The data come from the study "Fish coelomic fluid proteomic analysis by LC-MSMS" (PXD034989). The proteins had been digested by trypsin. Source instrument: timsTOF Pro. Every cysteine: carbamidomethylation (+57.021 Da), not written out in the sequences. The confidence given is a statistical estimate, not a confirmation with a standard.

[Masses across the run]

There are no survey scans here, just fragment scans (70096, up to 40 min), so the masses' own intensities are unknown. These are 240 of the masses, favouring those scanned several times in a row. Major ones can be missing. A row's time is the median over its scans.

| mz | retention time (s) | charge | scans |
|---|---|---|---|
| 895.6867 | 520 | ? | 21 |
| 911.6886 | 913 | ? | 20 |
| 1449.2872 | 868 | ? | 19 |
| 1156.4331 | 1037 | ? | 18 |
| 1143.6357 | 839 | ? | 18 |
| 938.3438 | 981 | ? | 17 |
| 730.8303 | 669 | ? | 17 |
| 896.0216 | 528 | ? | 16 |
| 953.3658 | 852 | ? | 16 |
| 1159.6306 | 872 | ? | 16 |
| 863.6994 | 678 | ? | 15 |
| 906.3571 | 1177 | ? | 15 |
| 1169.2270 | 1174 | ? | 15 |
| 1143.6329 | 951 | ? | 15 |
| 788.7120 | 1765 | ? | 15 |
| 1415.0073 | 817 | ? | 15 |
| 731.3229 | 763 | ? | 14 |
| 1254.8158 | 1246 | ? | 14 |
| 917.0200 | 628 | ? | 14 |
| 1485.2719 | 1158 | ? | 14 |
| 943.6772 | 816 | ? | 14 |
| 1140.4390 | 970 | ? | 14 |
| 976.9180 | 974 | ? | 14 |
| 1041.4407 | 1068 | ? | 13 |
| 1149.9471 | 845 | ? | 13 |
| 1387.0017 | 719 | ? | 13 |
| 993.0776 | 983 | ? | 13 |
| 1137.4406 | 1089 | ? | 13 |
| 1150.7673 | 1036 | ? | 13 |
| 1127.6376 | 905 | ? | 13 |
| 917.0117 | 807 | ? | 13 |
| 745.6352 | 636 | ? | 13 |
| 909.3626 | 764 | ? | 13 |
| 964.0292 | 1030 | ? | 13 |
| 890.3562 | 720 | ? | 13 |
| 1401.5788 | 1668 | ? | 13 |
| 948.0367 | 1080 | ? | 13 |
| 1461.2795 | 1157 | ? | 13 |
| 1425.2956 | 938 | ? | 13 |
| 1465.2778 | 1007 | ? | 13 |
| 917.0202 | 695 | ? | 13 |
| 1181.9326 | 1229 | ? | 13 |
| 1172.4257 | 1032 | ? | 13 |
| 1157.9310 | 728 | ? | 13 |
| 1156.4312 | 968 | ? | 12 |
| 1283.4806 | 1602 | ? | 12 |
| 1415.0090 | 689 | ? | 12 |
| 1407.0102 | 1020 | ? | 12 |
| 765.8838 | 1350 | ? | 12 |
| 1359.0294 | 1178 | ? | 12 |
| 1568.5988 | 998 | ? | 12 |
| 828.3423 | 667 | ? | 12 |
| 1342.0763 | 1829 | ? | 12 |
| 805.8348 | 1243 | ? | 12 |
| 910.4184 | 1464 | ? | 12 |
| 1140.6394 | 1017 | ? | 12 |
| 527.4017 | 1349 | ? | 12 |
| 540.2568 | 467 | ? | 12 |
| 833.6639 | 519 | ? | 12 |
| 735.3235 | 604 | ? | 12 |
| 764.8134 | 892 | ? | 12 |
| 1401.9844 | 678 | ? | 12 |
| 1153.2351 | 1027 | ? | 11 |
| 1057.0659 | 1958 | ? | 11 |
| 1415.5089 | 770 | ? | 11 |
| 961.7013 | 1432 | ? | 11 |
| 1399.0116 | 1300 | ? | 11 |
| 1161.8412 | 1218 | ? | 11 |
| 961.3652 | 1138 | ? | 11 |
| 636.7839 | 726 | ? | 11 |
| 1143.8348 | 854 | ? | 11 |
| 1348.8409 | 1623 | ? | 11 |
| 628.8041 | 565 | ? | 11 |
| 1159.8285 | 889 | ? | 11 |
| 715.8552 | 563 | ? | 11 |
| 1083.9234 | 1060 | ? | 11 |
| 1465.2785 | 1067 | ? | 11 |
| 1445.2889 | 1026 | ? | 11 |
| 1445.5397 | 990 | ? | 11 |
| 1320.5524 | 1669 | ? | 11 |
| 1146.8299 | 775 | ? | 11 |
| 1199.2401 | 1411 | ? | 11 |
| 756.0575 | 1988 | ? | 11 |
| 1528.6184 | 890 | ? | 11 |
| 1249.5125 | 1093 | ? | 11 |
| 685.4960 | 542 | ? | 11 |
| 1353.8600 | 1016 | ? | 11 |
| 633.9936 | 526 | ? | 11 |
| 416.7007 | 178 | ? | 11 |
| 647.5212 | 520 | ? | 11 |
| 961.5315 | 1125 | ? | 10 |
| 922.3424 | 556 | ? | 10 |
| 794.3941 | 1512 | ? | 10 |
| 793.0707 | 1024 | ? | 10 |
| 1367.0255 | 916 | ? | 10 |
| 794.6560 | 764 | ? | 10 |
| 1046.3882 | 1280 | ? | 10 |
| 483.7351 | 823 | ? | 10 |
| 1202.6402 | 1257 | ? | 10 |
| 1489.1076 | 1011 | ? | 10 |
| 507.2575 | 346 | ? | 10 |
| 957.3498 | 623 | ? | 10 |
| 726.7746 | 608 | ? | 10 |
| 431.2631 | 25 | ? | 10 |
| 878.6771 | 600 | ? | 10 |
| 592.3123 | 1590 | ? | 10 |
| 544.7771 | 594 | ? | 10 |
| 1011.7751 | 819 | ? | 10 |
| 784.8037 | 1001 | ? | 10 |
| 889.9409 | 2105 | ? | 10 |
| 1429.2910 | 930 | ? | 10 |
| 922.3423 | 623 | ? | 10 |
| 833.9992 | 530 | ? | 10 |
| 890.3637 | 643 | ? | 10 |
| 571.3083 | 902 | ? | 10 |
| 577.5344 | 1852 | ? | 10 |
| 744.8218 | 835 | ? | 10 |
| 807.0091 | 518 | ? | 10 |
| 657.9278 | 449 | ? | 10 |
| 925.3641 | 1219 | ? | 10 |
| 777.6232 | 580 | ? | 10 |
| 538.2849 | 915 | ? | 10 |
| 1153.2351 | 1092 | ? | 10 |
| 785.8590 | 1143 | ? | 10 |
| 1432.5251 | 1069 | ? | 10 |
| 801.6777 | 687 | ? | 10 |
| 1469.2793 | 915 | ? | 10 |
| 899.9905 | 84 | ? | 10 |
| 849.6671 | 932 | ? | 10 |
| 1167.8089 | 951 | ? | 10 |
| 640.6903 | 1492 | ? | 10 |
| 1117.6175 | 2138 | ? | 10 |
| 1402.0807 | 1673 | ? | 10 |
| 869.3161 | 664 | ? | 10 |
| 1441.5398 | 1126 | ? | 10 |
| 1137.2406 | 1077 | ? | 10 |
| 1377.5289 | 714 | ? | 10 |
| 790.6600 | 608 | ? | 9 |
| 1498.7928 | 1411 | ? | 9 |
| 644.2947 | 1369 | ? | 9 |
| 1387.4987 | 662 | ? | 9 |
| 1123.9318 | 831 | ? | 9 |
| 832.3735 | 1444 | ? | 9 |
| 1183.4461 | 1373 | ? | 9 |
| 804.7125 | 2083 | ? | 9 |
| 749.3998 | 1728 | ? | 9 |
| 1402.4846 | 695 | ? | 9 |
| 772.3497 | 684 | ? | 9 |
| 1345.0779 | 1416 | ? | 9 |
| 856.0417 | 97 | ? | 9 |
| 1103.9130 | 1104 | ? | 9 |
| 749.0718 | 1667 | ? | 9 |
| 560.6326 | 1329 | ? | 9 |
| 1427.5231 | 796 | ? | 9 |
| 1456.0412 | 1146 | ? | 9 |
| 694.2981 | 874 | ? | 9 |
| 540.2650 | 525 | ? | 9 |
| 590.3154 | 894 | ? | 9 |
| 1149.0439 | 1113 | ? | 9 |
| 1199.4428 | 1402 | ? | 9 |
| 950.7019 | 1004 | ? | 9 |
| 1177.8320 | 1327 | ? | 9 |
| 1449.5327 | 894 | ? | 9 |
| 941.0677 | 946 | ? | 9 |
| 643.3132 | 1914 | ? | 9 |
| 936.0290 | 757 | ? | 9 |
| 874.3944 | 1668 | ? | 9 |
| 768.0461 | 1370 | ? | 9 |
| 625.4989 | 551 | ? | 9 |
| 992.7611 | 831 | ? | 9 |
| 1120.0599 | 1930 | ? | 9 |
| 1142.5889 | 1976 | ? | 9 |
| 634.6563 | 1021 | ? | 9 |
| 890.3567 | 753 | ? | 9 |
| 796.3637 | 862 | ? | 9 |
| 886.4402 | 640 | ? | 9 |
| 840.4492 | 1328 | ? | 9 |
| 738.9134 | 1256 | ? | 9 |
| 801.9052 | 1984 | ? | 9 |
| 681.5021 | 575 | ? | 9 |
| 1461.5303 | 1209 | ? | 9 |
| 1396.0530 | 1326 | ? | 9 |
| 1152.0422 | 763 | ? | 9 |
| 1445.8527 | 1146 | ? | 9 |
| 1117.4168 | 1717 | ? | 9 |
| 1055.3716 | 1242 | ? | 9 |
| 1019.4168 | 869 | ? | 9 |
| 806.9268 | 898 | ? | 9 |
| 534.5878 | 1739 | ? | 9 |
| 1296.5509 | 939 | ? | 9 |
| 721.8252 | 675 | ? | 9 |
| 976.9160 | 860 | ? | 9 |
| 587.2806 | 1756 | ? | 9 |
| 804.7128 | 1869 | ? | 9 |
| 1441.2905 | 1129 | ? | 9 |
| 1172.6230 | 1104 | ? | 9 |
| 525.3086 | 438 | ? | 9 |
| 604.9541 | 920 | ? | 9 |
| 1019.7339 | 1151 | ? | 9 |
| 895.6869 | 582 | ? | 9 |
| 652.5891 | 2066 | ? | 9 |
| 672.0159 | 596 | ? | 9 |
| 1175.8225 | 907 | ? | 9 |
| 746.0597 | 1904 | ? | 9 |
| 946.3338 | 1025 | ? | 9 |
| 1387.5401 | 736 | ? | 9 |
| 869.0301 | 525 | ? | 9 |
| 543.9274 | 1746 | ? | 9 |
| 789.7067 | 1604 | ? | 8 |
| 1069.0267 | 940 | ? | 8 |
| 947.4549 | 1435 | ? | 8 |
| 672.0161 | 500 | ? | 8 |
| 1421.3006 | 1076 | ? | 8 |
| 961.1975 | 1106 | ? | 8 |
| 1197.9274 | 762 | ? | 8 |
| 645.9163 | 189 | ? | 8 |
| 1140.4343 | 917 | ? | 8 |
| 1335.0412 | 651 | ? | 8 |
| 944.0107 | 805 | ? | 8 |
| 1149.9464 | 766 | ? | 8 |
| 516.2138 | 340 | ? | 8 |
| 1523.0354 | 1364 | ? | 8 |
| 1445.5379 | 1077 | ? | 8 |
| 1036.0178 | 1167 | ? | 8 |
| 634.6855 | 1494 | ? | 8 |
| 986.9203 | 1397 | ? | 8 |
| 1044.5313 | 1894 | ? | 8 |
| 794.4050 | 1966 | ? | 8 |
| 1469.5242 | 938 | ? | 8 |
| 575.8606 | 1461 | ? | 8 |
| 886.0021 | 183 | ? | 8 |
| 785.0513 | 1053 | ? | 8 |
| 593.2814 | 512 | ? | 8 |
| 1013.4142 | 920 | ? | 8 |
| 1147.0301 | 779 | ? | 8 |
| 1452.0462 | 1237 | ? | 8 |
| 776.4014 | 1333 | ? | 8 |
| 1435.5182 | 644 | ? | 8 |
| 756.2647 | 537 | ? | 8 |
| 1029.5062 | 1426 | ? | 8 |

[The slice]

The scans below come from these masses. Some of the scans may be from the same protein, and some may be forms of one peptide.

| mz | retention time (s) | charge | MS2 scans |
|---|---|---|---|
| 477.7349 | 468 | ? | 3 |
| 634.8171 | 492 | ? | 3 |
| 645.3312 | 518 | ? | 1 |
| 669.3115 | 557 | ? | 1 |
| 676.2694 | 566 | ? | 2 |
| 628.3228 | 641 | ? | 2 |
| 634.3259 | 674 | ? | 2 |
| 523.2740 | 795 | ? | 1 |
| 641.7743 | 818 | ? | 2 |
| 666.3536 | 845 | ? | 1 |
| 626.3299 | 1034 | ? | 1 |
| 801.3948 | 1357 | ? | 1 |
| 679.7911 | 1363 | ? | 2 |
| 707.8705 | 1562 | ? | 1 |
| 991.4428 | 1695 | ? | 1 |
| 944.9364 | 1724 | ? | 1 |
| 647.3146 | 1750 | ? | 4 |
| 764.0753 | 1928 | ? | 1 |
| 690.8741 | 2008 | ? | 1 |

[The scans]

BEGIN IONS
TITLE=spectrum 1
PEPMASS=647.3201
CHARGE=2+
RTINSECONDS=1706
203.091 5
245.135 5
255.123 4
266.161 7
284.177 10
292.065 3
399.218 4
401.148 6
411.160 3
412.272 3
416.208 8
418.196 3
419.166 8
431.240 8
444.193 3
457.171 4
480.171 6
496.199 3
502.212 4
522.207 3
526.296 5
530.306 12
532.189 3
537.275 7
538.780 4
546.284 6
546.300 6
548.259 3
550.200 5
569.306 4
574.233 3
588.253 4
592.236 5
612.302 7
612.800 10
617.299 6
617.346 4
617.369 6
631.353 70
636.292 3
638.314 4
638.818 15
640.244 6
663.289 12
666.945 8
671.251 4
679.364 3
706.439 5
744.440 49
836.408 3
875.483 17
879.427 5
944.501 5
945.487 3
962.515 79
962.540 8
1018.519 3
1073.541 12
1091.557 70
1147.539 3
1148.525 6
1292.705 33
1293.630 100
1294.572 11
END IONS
Peak identities: 284.177 [y2] | 431.240 [y3] | 530.306 [y4] | 631.353 [y5] | 744.440 [y6] | 875.483 [y7] | 962.515 [y8] | 1091.557 [y9] | 546.284 [y9^2] | 419.166 [b4] | 550.200 [b5] | 663.289 [b6] | 1147.539 [b10] | 266.161 [y2-18] | 944.501 [y8-18] | 945.487 [y8-17] | 1073.541 [y9-18] | 537.275 [y9-18^2] | 401.148 [b4-18] | 532.189 [b5-18] | 522.207 [a5] | 638.314 [precursor-18^2] | 638.818 [precursor-17^2] | 1293.630 [precursor] | 245.135 [internal-MI]
First choice: AMESMITVFHK
Est. probability: 99%
Protein: Protein S100 (A0A8C7U0X4, Oncorhynchus mykiss)

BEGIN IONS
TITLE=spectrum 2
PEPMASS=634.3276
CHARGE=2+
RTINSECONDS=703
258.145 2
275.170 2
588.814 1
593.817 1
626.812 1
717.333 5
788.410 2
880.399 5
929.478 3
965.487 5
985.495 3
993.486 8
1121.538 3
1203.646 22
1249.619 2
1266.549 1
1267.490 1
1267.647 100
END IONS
Peak identities: 275.170 [y2] | 717.333 [b6] | 880.399 [b7] | 993.486 [b8] | 1121.538 [b9] | 258.145 [y2-17] | 929.478 [b8-64] | 965.487 [a8] | 1267.647 [precursor]
First choice: RVEAM(+15.99)NYIQK
Est. probability: 90%
Protein: Complement C3-like (LOC110514149, A0A8K9XYJ8, Oncorhynchus mykiss)

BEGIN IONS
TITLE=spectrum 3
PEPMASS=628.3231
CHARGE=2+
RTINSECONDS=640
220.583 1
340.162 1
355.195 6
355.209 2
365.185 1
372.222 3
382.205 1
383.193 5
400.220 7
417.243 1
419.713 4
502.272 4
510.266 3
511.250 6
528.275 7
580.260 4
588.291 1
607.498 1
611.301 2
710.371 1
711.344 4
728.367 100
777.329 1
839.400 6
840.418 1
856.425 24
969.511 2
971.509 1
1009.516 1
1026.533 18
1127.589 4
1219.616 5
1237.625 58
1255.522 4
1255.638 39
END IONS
Peak identities: 502.272 [y4] | 728.367 [y6] | 856.425 [y7] | 969.511 [y8] | 1026.533 [y9] | 1127.589 [y10] | 400.220 [b4] | 528.275 [b5] | 711.344 [y6-17] | 839.400 [y7-17] | 419.713 [y7-18^2] | 1009.516 [y9-17] | 382.205 [b4-18] | 383.193 [b4-17] | 510.266 [b5-18] | 511.250 [b5-17] | 372.222 [a4] | 1255.638 [precursor]
First choice: QTGLQPEQQAR
Est. probability: 99%
Protein: Complement C3-like (LOC110514149, A0A8K9XYJ8, Oncorhynchus mykiss)

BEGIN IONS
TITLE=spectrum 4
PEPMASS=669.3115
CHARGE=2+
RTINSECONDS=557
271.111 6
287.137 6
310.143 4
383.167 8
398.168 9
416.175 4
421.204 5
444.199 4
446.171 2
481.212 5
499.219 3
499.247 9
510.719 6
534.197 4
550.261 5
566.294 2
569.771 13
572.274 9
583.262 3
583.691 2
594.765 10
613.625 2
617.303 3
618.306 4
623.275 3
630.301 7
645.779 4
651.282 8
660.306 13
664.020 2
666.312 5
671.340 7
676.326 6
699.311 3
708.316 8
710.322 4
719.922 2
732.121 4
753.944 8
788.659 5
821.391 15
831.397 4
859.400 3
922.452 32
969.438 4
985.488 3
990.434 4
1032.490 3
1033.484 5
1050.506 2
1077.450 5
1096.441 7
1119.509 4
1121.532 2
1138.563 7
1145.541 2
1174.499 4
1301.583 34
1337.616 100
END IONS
Peak identities: 444.199 [y3] | 708.316 [y5] | 821.391 [y6] | 922.452 [y7] | 1050.506 [y8] | 416.175 [b4] | 630.301 [b6] | 1032.490 [y8-18] | 1033.484 [y8-17] | 1119.509 [y9-18] | 398.168 [b4-18] | 499.219 [b5-18] | 1174.499 [b10-17] | 660.306 [precursor-18^2]
First choice: EASQTITYHCK
Est. probability: 99%
Protein: Collagen type V alpha 2 chain (LOC110520599, A0A8C7V9Y4, Oncorhynchus mykiss)

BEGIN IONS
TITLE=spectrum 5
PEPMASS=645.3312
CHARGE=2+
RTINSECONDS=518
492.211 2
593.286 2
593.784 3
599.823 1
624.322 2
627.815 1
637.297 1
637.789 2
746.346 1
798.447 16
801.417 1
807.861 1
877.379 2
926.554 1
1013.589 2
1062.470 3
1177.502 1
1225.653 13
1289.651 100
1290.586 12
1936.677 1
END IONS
Peak identities: 798.447 [y7] | 926.554 [y8] | 1013.589 [y9] | 492.211 [b4] | 801.417 [b7] | 1289.651 [precursor]
First choice: M(+15.99)ESKPVLEGQR
Est. probability: 90%
Protein: Complement C3-like (LOC110514149, A0A8K9XYJ8, Oncorhynchus mykiss)

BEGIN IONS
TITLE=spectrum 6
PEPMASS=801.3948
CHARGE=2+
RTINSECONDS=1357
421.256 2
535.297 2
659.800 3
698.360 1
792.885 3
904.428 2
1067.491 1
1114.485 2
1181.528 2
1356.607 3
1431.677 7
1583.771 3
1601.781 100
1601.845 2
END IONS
Peak identities: 904.428 [y8] | 1067.491 [y9] | 1181.528 [y10] | 659.800 [y11^2] | 1431.677 [y12] | 421.256 [b4] | 535.297 [b5] | 698.360 [b6] | 1114.485 [b10] | 1356.607 [b12] | 792.885 [precursor-17^2] | 1601.781 [precursor]
First choice: AVLHNYGDEDLEVK
Est. probability: 99%
Protein: Complement C3-like (LOC110514149, A0A8K9XYJ8, Oncorhynchus mykiss)

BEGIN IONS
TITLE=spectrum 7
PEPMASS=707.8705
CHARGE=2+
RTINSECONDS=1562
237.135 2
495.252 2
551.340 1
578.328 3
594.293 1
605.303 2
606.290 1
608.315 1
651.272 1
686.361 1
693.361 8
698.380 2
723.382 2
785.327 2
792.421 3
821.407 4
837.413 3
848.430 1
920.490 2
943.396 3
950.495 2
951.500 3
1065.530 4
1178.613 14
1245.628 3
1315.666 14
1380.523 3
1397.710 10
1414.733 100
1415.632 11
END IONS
Peak identities: 495.252 [y4] | 837.413 [y7] | 950.495 [y8] | 1065.530 [y9] | 1178.613 [y10] | 1315.666 [y11] | 237.135 [b2] | 578.328 [b5] | 693.361 [b6] | 792.421 [b7] | 920.490 [b8] | 606.290 [y5-17] | 1414.733 [precursor]
First choice: VHLDLDVQYQGK
Est. probability: 99%
Protein: Activin-binding protein (fsta, A0A8C7SRW5, Oncorhynchus mykiss)

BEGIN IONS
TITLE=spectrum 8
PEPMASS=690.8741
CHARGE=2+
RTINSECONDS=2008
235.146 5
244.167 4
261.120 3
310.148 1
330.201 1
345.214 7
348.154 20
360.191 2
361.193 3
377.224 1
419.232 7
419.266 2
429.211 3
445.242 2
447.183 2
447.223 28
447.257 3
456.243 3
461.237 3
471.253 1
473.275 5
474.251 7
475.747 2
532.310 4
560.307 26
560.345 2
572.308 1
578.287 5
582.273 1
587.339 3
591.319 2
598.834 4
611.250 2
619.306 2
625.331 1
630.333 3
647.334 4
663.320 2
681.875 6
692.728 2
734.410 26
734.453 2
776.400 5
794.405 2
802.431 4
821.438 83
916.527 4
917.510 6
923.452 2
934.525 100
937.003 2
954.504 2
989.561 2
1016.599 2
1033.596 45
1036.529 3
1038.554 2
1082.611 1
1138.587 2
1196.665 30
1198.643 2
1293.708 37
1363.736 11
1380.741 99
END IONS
Peak identities: 244.167 [y2] | 345.214 [y3] | 474.251 [y4] | 587.339 [y5] | 734.410 [y6] | 821.438 [y7] | 934.525 [y8] | 1033.596 [y9] | 1196.665 [y10] | 598.834 [y10^2] | 1293.708 [y11] | 348.154 [b3] | 447.223 [b4] | 560.307 [b5] | 647.334 [b6] | 794.405 [b7] | 1036.529 [b9] | 456.243 [y4-18] | 916.527 [y8-18] | 917.510 [y8-17] | 429.211 [b4-18] | 776.400 [b7-18] | 532.310 [a5] | 681.875 [precursor-18^2] | 1380.741 [precursor] | 360.191 [internal-PYV] | 447.257 [internal-VLSF] | 473.275 [internal-PYVL]
First choice: SPYVLSFIETPK
Est. probability: 99%
Protein: Complement C3-like (LOC110514149, A0A8K9XYJ8, Oncorhynchus mykiss)

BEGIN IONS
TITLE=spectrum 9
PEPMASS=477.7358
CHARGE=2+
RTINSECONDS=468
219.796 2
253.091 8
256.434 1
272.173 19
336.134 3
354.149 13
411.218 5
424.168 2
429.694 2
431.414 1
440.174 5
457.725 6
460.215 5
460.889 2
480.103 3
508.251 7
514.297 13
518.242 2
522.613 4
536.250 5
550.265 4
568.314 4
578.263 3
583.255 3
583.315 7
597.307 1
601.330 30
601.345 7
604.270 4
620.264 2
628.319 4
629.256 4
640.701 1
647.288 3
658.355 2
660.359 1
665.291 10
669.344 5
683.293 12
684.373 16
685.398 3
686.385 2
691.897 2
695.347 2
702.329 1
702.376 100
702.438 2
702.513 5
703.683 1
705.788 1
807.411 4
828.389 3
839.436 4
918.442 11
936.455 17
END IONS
Peak identities: 272.173 [y2] | 514.297 [y4] | 601.330 [y5] | 702.376 [y6] | 839.436 [y7] | 253.091 [b2] | 683.293 [b6] | 583.315 [y5-18] | 684.373 [y6-18] | 411.218 [y7-18^2] | 536.250 [b5-18] | 665.291 [b6-18]
First choice: DHTSLEPR
Est. probability: 99%
Protein: a variant or close relative of Complement C3-like (LOC110514149, A0A8K9XYJ8, Oncorhynchus mykiss)

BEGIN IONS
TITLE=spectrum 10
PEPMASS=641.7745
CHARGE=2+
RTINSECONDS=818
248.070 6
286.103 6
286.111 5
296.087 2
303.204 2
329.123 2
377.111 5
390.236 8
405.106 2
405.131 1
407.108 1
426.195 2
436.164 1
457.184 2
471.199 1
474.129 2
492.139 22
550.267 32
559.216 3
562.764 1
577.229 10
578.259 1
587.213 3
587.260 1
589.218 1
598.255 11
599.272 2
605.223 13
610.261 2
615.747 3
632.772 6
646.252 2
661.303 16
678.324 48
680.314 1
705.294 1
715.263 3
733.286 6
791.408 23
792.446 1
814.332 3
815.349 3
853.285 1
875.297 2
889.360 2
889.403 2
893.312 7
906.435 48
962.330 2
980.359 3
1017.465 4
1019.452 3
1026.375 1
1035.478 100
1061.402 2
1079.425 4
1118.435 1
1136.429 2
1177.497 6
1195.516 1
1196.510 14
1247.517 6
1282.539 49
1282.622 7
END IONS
Peak identities: 303.204 [y3] | 390.236 [y4] | 550.267 [y5] | 678.324 [y6] | 791.408 [y7] | 906.435 [y8] | 1035.478 [y9] | 1195.516 [y10] | 598.255 [y10^2] | 248.070 [b2] | 377.111 [b3] | 492.139 [b4] | 605.223 [b5] | 733.286 [b6] | 893.312 [b7] | 980.359 [b8] | 1079.425 [b9] | 1136.429 [b10] | 661.303 [y6-17] | 889.403 [y8-17] | 1017.465 [y9-18] | 1177.497 [y10-18] | 474.129 [b4-18] | 587.213 [b5-18] | 715.263 [b6-18] | 875.297 [b7-18] | 962.330 [b8-18] | 1061.402 [b9-18] | 1118.435 [b10-18] | 577.229 [a5] | 632.772 [precursor-18^2] | 1282.539 [precursor] | 405.106 [internal-CED]
First choice: SCEDIQCSVGK
Est. probability: 99%
Protein: Activin-binding protein (fsta, A0A8C7SRW5, Oncorhynchus mykiss)

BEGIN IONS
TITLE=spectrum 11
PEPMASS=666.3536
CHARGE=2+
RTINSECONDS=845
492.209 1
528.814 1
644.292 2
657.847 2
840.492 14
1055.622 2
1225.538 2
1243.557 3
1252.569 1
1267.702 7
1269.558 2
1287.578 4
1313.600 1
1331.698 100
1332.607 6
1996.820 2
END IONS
Peak identities: 840.492 [y7] | 1055.622 [y9] | 492.209 [b4] | 657.847 [precursor-17^2] | 1331.698 [precursor]
First choice: M(+15.99)ESKPVLEVQR
Est. probability: 60%
Protein: a variant or close relative of Complement C3-like (LOC110514149, A0A8K9XYJ8, Oncorhynchus mykiss), if the peptide is right

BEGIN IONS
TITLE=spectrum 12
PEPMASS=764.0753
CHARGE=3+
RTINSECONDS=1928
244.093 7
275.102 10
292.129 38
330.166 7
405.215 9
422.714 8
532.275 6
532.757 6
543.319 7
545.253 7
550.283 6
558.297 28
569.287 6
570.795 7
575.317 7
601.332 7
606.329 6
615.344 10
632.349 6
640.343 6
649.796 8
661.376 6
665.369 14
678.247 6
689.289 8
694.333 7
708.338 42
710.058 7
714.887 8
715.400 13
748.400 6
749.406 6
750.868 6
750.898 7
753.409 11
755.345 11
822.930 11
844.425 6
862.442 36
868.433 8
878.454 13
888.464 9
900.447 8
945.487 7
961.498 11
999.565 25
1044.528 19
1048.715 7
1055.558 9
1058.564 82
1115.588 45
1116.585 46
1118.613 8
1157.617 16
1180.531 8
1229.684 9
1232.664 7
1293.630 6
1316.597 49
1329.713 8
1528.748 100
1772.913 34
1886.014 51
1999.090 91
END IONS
Peak identities: 661.376 [y5] | 748.400 [y6] | 1058.564 [y9] | 1115.588 [y10] | 558.297 [y10^2] | 665.369 [y12^2] | 714.887 [y13^2] | 822.930 [y15^2] | 1772.913 [y16] | 1886.014 [y17] | 1999.090 [y18] | 292.129 [b2] | 405.215 [b3] | 862.442 [b7] | 961.498 [b8] | 1232.664 [b11] | 1329.713 [b12] | 422.714 [y7-18^2] | 606.329 [y11-17^2] | 878.454 [y16-17^2] | 1055.558 [y19-17^2] | 275.102 [b2-17] | 844.425 [b7-18] | 1044.528 [b9-18] | 1157.617 [b10-18] | 244.093 [internal-QD] | 1116.585 [y10 iso1]
First choice: YQLLQDTVTLGPVNSYHTLK
Est. probability: 99%
Protein: Complement C3-like (LOC110514149, A0A8K9XYJ8, Oncorhynchus mykiss)

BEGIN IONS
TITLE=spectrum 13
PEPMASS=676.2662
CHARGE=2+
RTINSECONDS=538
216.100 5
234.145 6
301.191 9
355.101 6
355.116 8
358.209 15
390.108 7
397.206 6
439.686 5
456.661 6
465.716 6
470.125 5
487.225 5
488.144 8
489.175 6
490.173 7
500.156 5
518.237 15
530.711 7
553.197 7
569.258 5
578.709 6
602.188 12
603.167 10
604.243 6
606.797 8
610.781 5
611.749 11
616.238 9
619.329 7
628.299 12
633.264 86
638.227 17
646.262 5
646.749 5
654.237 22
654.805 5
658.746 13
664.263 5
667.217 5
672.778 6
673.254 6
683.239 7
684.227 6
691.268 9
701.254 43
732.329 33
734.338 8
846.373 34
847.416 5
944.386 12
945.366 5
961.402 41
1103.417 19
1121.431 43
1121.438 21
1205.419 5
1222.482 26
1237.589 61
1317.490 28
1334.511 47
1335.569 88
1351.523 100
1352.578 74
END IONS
Peak identities: 301.191 [y3] | 358.209 [y4] | 518.237 [y5] | 633.264 [y6] | 732.329 [y7] | 846.373 [y8] | 961.402 [y9] | 1121.438 [y10] | 1222.482 [y11] | 611.749 [y11^2] | 1205.419 [b11] | 616.238 [y6-17] | 944.386 [y9-17] | 1103.417 [y10-18] | 488.144 [b4-18] | 602.188 [b5-18] | 603.167 [b5-17] | 701.254 [b6-18] | 1351.523 [precursor] | 390.108 [internal-CDN] | 489.175 [internal-CDNV]
First choice: ETCDNVDCGPGK
Est. probability: 99%
Protein: Activin-binding protein (fsta, A0A8C7SRW5, Oncorhynchus mykiss)

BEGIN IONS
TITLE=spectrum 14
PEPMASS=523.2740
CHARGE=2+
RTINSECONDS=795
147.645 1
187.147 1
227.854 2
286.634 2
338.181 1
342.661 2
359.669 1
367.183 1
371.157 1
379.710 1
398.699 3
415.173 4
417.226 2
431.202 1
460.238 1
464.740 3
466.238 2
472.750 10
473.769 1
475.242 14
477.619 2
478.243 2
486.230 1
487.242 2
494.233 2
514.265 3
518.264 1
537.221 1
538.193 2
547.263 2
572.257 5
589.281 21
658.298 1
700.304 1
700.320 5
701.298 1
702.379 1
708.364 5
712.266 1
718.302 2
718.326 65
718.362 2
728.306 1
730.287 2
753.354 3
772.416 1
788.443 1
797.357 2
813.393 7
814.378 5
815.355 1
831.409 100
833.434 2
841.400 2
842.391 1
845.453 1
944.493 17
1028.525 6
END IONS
Peak identities: 338.181 [y2] | 475.242 [y3] | 589.281 [y4] | 718.326 [y5] | 359.669 [y5^2] | 831.409 [y6] | 944.493 [y7] | 472.750 [y7^2] | 708.364 [b6] | 572.257 [y4-17] | 286.634 [y4-17^2] | 700.320 [y5-18] | 701.298 [y5-17] | 813.393 [y6-18] | 814.378 [y6-17] | 514.265 [precursor-18^2] | 415.173 [internal-NHY] | 494.233 [internal-LENH]
First choice: TLLENHYR
Est. probability: 99%
Protein: Complement C3-like (LOC110514149, A0A8K9XYJ8, Oncorhynchus mykiss)

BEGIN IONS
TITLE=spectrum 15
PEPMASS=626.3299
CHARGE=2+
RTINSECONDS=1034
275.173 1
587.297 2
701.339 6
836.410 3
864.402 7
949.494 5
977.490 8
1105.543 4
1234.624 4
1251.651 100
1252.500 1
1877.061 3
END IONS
Relative to scan 2, the neutral mass is about 16.00 Da lighter. Recurring here: scan 2's y2. Shifted by that mass: scan 2's b6 to 701.339, b7 to 864.402, b8 to 977.490, b9 to 1105.543.
Peak identities: 275.173 [y2] | 587.297 [b5] | 701.339 [b6] | 864.402 [b7] | 977.490 [b8] | 1105.543 [b9] | 836.410 [a7] | 949.494 [a8] | 1251.651 [precursor]
First choice: RVEAMNYIQK
Est. probability: 99%
Protein: Complement C3-like (LOC110514149, A0A8K9XYJ8, Oncorhynchus mykiss)

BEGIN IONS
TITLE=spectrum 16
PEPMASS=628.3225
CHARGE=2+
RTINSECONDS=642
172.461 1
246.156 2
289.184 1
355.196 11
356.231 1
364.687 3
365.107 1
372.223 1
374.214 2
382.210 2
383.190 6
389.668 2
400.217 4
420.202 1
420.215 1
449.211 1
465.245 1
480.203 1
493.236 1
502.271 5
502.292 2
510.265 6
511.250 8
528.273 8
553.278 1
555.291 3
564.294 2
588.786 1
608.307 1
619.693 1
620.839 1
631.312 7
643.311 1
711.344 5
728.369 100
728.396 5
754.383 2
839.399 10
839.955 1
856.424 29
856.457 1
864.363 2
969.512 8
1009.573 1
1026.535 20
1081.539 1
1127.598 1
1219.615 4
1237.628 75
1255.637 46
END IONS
Same precursor as scan 3 and at about the same time. Shared peaks include scan 3's b4, b5, y4, y6, y7, y8, y9 and y10.
Peak identities: 246.156 [y2] | 374.214 [y3] | 502.271 [y4] | 631.312 [y5] | 728.369 [y6] | 364.687 [y6^2] | 856.424 [y7] | 969.512 [y8] | 1026.535 [y9] | 1127.598 [y10] | 564.294 [y10^2] | 400.217 [b4] | 528.273 [b5] | 754.383 [b7] | 1081.539 [b10] | 711.344 [y6-17] | 839.399 [y7-17] | 420.202 [y7-17^2] | 555.291 [y10-18^2] | 382.210 [b4-18] | 383.190 [b4-17] | 510.265 [b5-18] | 511.250 [b5-17] | 608.307 [b6-17] | 372.223 [a4] | 1255.637 [precursor]
First choice: QTGLQPEQQAR
Est. probability: 99%
Protein: Complement C3-like (LOC110514149, A0A8K9XYJ8, Oncorhynchus mykiss)

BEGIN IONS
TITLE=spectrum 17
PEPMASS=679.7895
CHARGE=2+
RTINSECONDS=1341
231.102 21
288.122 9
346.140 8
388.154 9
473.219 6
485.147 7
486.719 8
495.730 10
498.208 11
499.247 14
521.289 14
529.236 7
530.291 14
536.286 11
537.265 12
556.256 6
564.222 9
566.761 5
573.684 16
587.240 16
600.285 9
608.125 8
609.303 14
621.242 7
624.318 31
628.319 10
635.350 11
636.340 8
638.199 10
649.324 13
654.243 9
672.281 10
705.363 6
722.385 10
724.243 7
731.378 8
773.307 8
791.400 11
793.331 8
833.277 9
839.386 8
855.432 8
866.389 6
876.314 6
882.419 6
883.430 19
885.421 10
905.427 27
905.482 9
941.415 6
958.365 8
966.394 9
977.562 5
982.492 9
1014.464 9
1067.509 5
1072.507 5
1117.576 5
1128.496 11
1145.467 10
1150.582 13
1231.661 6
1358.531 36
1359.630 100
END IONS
Peak identities: 536.286 [y5] | 635.350 [y6] | 722.385 [y7] | 882.419 [y8] | 1128.496 [y10] | 231.102 [b2] | 724.243 [b6] | 705.363 [y7-17] | 876.314 [b8-18]
First choice: TEDMCSVAFNGK
Est. probability: 90%
Protein: Complement C3-like (LOC110514149, A0A8K9XYJ8, Oncorhynchus mykiss)

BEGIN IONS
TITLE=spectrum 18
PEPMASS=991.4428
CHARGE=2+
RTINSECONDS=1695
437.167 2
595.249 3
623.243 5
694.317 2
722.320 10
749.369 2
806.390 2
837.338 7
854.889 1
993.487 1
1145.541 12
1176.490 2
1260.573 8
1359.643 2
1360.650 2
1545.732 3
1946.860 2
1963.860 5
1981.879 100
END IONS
Peak identities: 749.369 [y7] | 806.390 [y8] | 1145.541 [y11] | 1260.573 [y12] | 1359.643 [y13] | 1545.732 [y14] | 854.889 [y15^2] | 437.167 [b4] | 623.243 [b5] | 722.320 [b6] | 837.338 [b7] | 1176.490 [b10] | 595.249 [a5] | 694.317 [a6] | 1981.879 [precursor] | 1360.650 [y13 iso1]
First choice: SGEYWVDPNQGSSEDAIK
Est. probability: 90%
Protein: Collagen type V alpha 2 chain (LOC110520599, A0A8C7V9Y4, Oncorhynchus mykiss)

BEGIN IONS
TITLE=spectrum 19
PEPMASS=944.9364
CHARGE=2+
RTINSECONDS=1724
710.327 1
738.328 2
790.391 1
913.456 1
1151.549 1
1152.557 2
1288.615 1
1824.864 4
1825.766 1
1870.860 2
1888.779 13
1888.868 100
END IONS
Peak identities: 790.391 [y6] | 1151.549 [y9] | 1288.615 [y10] | 738.328 [b6] | 710.327 [a6] | 1888.868 [precursor]
First choice: (-17.03)-QQM(+15.99)TLHPYTPFDQQR
Est. probability: 60%
Protein: Complement C3-like (LOC110514149, A0A8K9XYJ8, Oncorhynchus mykiss), if the peptide is right

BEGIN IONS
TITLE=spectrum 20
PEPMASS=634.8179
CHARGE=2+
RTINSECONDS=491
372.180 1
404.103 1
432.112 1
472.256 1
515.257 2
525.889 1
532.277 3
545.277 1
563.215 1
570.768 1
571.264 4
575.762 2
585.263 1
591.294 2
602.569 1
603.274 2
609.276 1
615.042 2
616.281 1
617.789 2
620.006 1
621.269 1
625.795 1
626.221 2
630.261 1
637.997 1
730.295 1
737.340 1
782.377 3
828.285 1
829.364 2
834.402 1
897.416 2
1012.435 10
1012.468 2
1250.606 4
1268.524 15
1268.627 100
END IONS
Peak identities: 782.377 [y6] | 897.416 [y7] | 1012.435 [y8] | 570.768 [y9^2] | 737.340 [b6] | 834.402 [b7] | 515.257 [y4-17] | 1268.627 [precursor]
First choice: KKDDSYPPYR
Est. probability: 90%
Protein: Complement C3-like (LOC110514149, A0A8K9XYJ8, Oncorhynchus mykiss)

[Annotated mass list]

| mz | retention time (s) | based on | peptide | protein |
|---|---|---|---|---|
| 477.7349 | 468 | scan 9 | DHTSLEPR | a variant or close relative of Complement C3-like (A0A8K9XYJ8) |
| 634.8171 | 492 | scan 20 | KKDDSYPPYR | Complement C3-like (A0A8K9XYJ8) |
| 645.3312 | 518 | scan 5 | M(+15.99)ESKPVLEGQR | Complement C3-like (A0A8K9XYJ8) |
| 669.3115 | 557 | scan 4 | EASQTITYHCK | Collagen type V alpha 2 chain (A0A8C7V9Y4) |
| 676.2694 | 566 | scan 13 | ETCDNVDCGPGK | fsta |
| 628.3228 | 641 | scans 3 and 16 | QTGLQPEQQAR | Complement C3-like (A0A8K9XYJ8) |
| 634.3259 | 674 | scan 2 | RVEAM(+15.99)NYIQK | Complement C3-like (A0A8K9XYJ8) |
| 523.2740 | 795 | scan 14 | TLLENHYR | Complement C3-like (A0A8K9XYJ8) |
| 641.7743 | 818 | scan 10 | SCEDIQCSVGK | fsta |
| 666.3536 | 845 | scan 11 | M(+15.99)ESKPVLEVQR (uncertain) | a variant or close relative of Complement C3-like (A0A8K9XYJ8), if the peptide is right |
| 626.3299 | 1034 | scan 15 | RVEAMNYIQK | Complement C3-like (A0A8K9XYJ8) |
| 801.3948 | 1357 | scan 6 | AVLHNYGDEDLEVK | Complement C3-like (A0A8K9XYJ8) |
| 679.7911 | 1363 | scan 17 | TEDMCSVAFNGK | Complement C3-like (A0A8K9XYJ8) |
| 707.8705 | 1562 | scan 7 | VHLDLDVQYQGK | fsta |
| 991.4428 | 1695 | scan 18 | SGEYWVDPNQGSSEDAIK | Collagen type V alpha 2 chain (A0A8C7V9Y4) |
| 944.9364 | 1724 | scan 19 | (-17.03)-QQM(+15.99)TLHPYTPFDQQR (uncertain) | Complement C3-like (A0A8K9XYJ8), if the peptide is right |
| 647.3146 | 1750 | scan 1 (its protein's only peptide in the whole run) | AMESMITVFHK | Protein S100 (A0A8C7U0X4) (rests on one peptide) |
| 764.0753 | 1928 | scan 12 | YQLLQDTVTLGPVNSYHTLK | Complement C3-like (A0A8K9XYJ8) |
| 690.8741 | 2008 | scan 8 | SPYVLSFIETPK | Complement C3-like (A0A8K9XYJ8) |

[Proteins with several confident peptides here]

- Scans 2, 3, 5, 6, 8, 9, 12, 14, 15, 16, 17 and 20: 10 peptides of Complement C3-like (LOC110514149, A0A8K9XYJ8, Oncorhynchus mykiss) or of its close relatives. Scans 11 and 19 may belong here too.
- Scans 4 and 18: 2 peptides of Collagen type V alpha 2 chain (LOC110520599, A0A8C7V9Y4, Oncorhynchus mykiss). These scans cover residues 1306-1323 and 1393-1403 of its 1496 residues.
- Scans 7, 10 and 13: 3 peptides of Activin-binding protein (fsta, A0A8C7SRW5, Oncorhynchus mykiss). These scans cover residues 96-107, 155-166 and 247-257 of its 350 residues.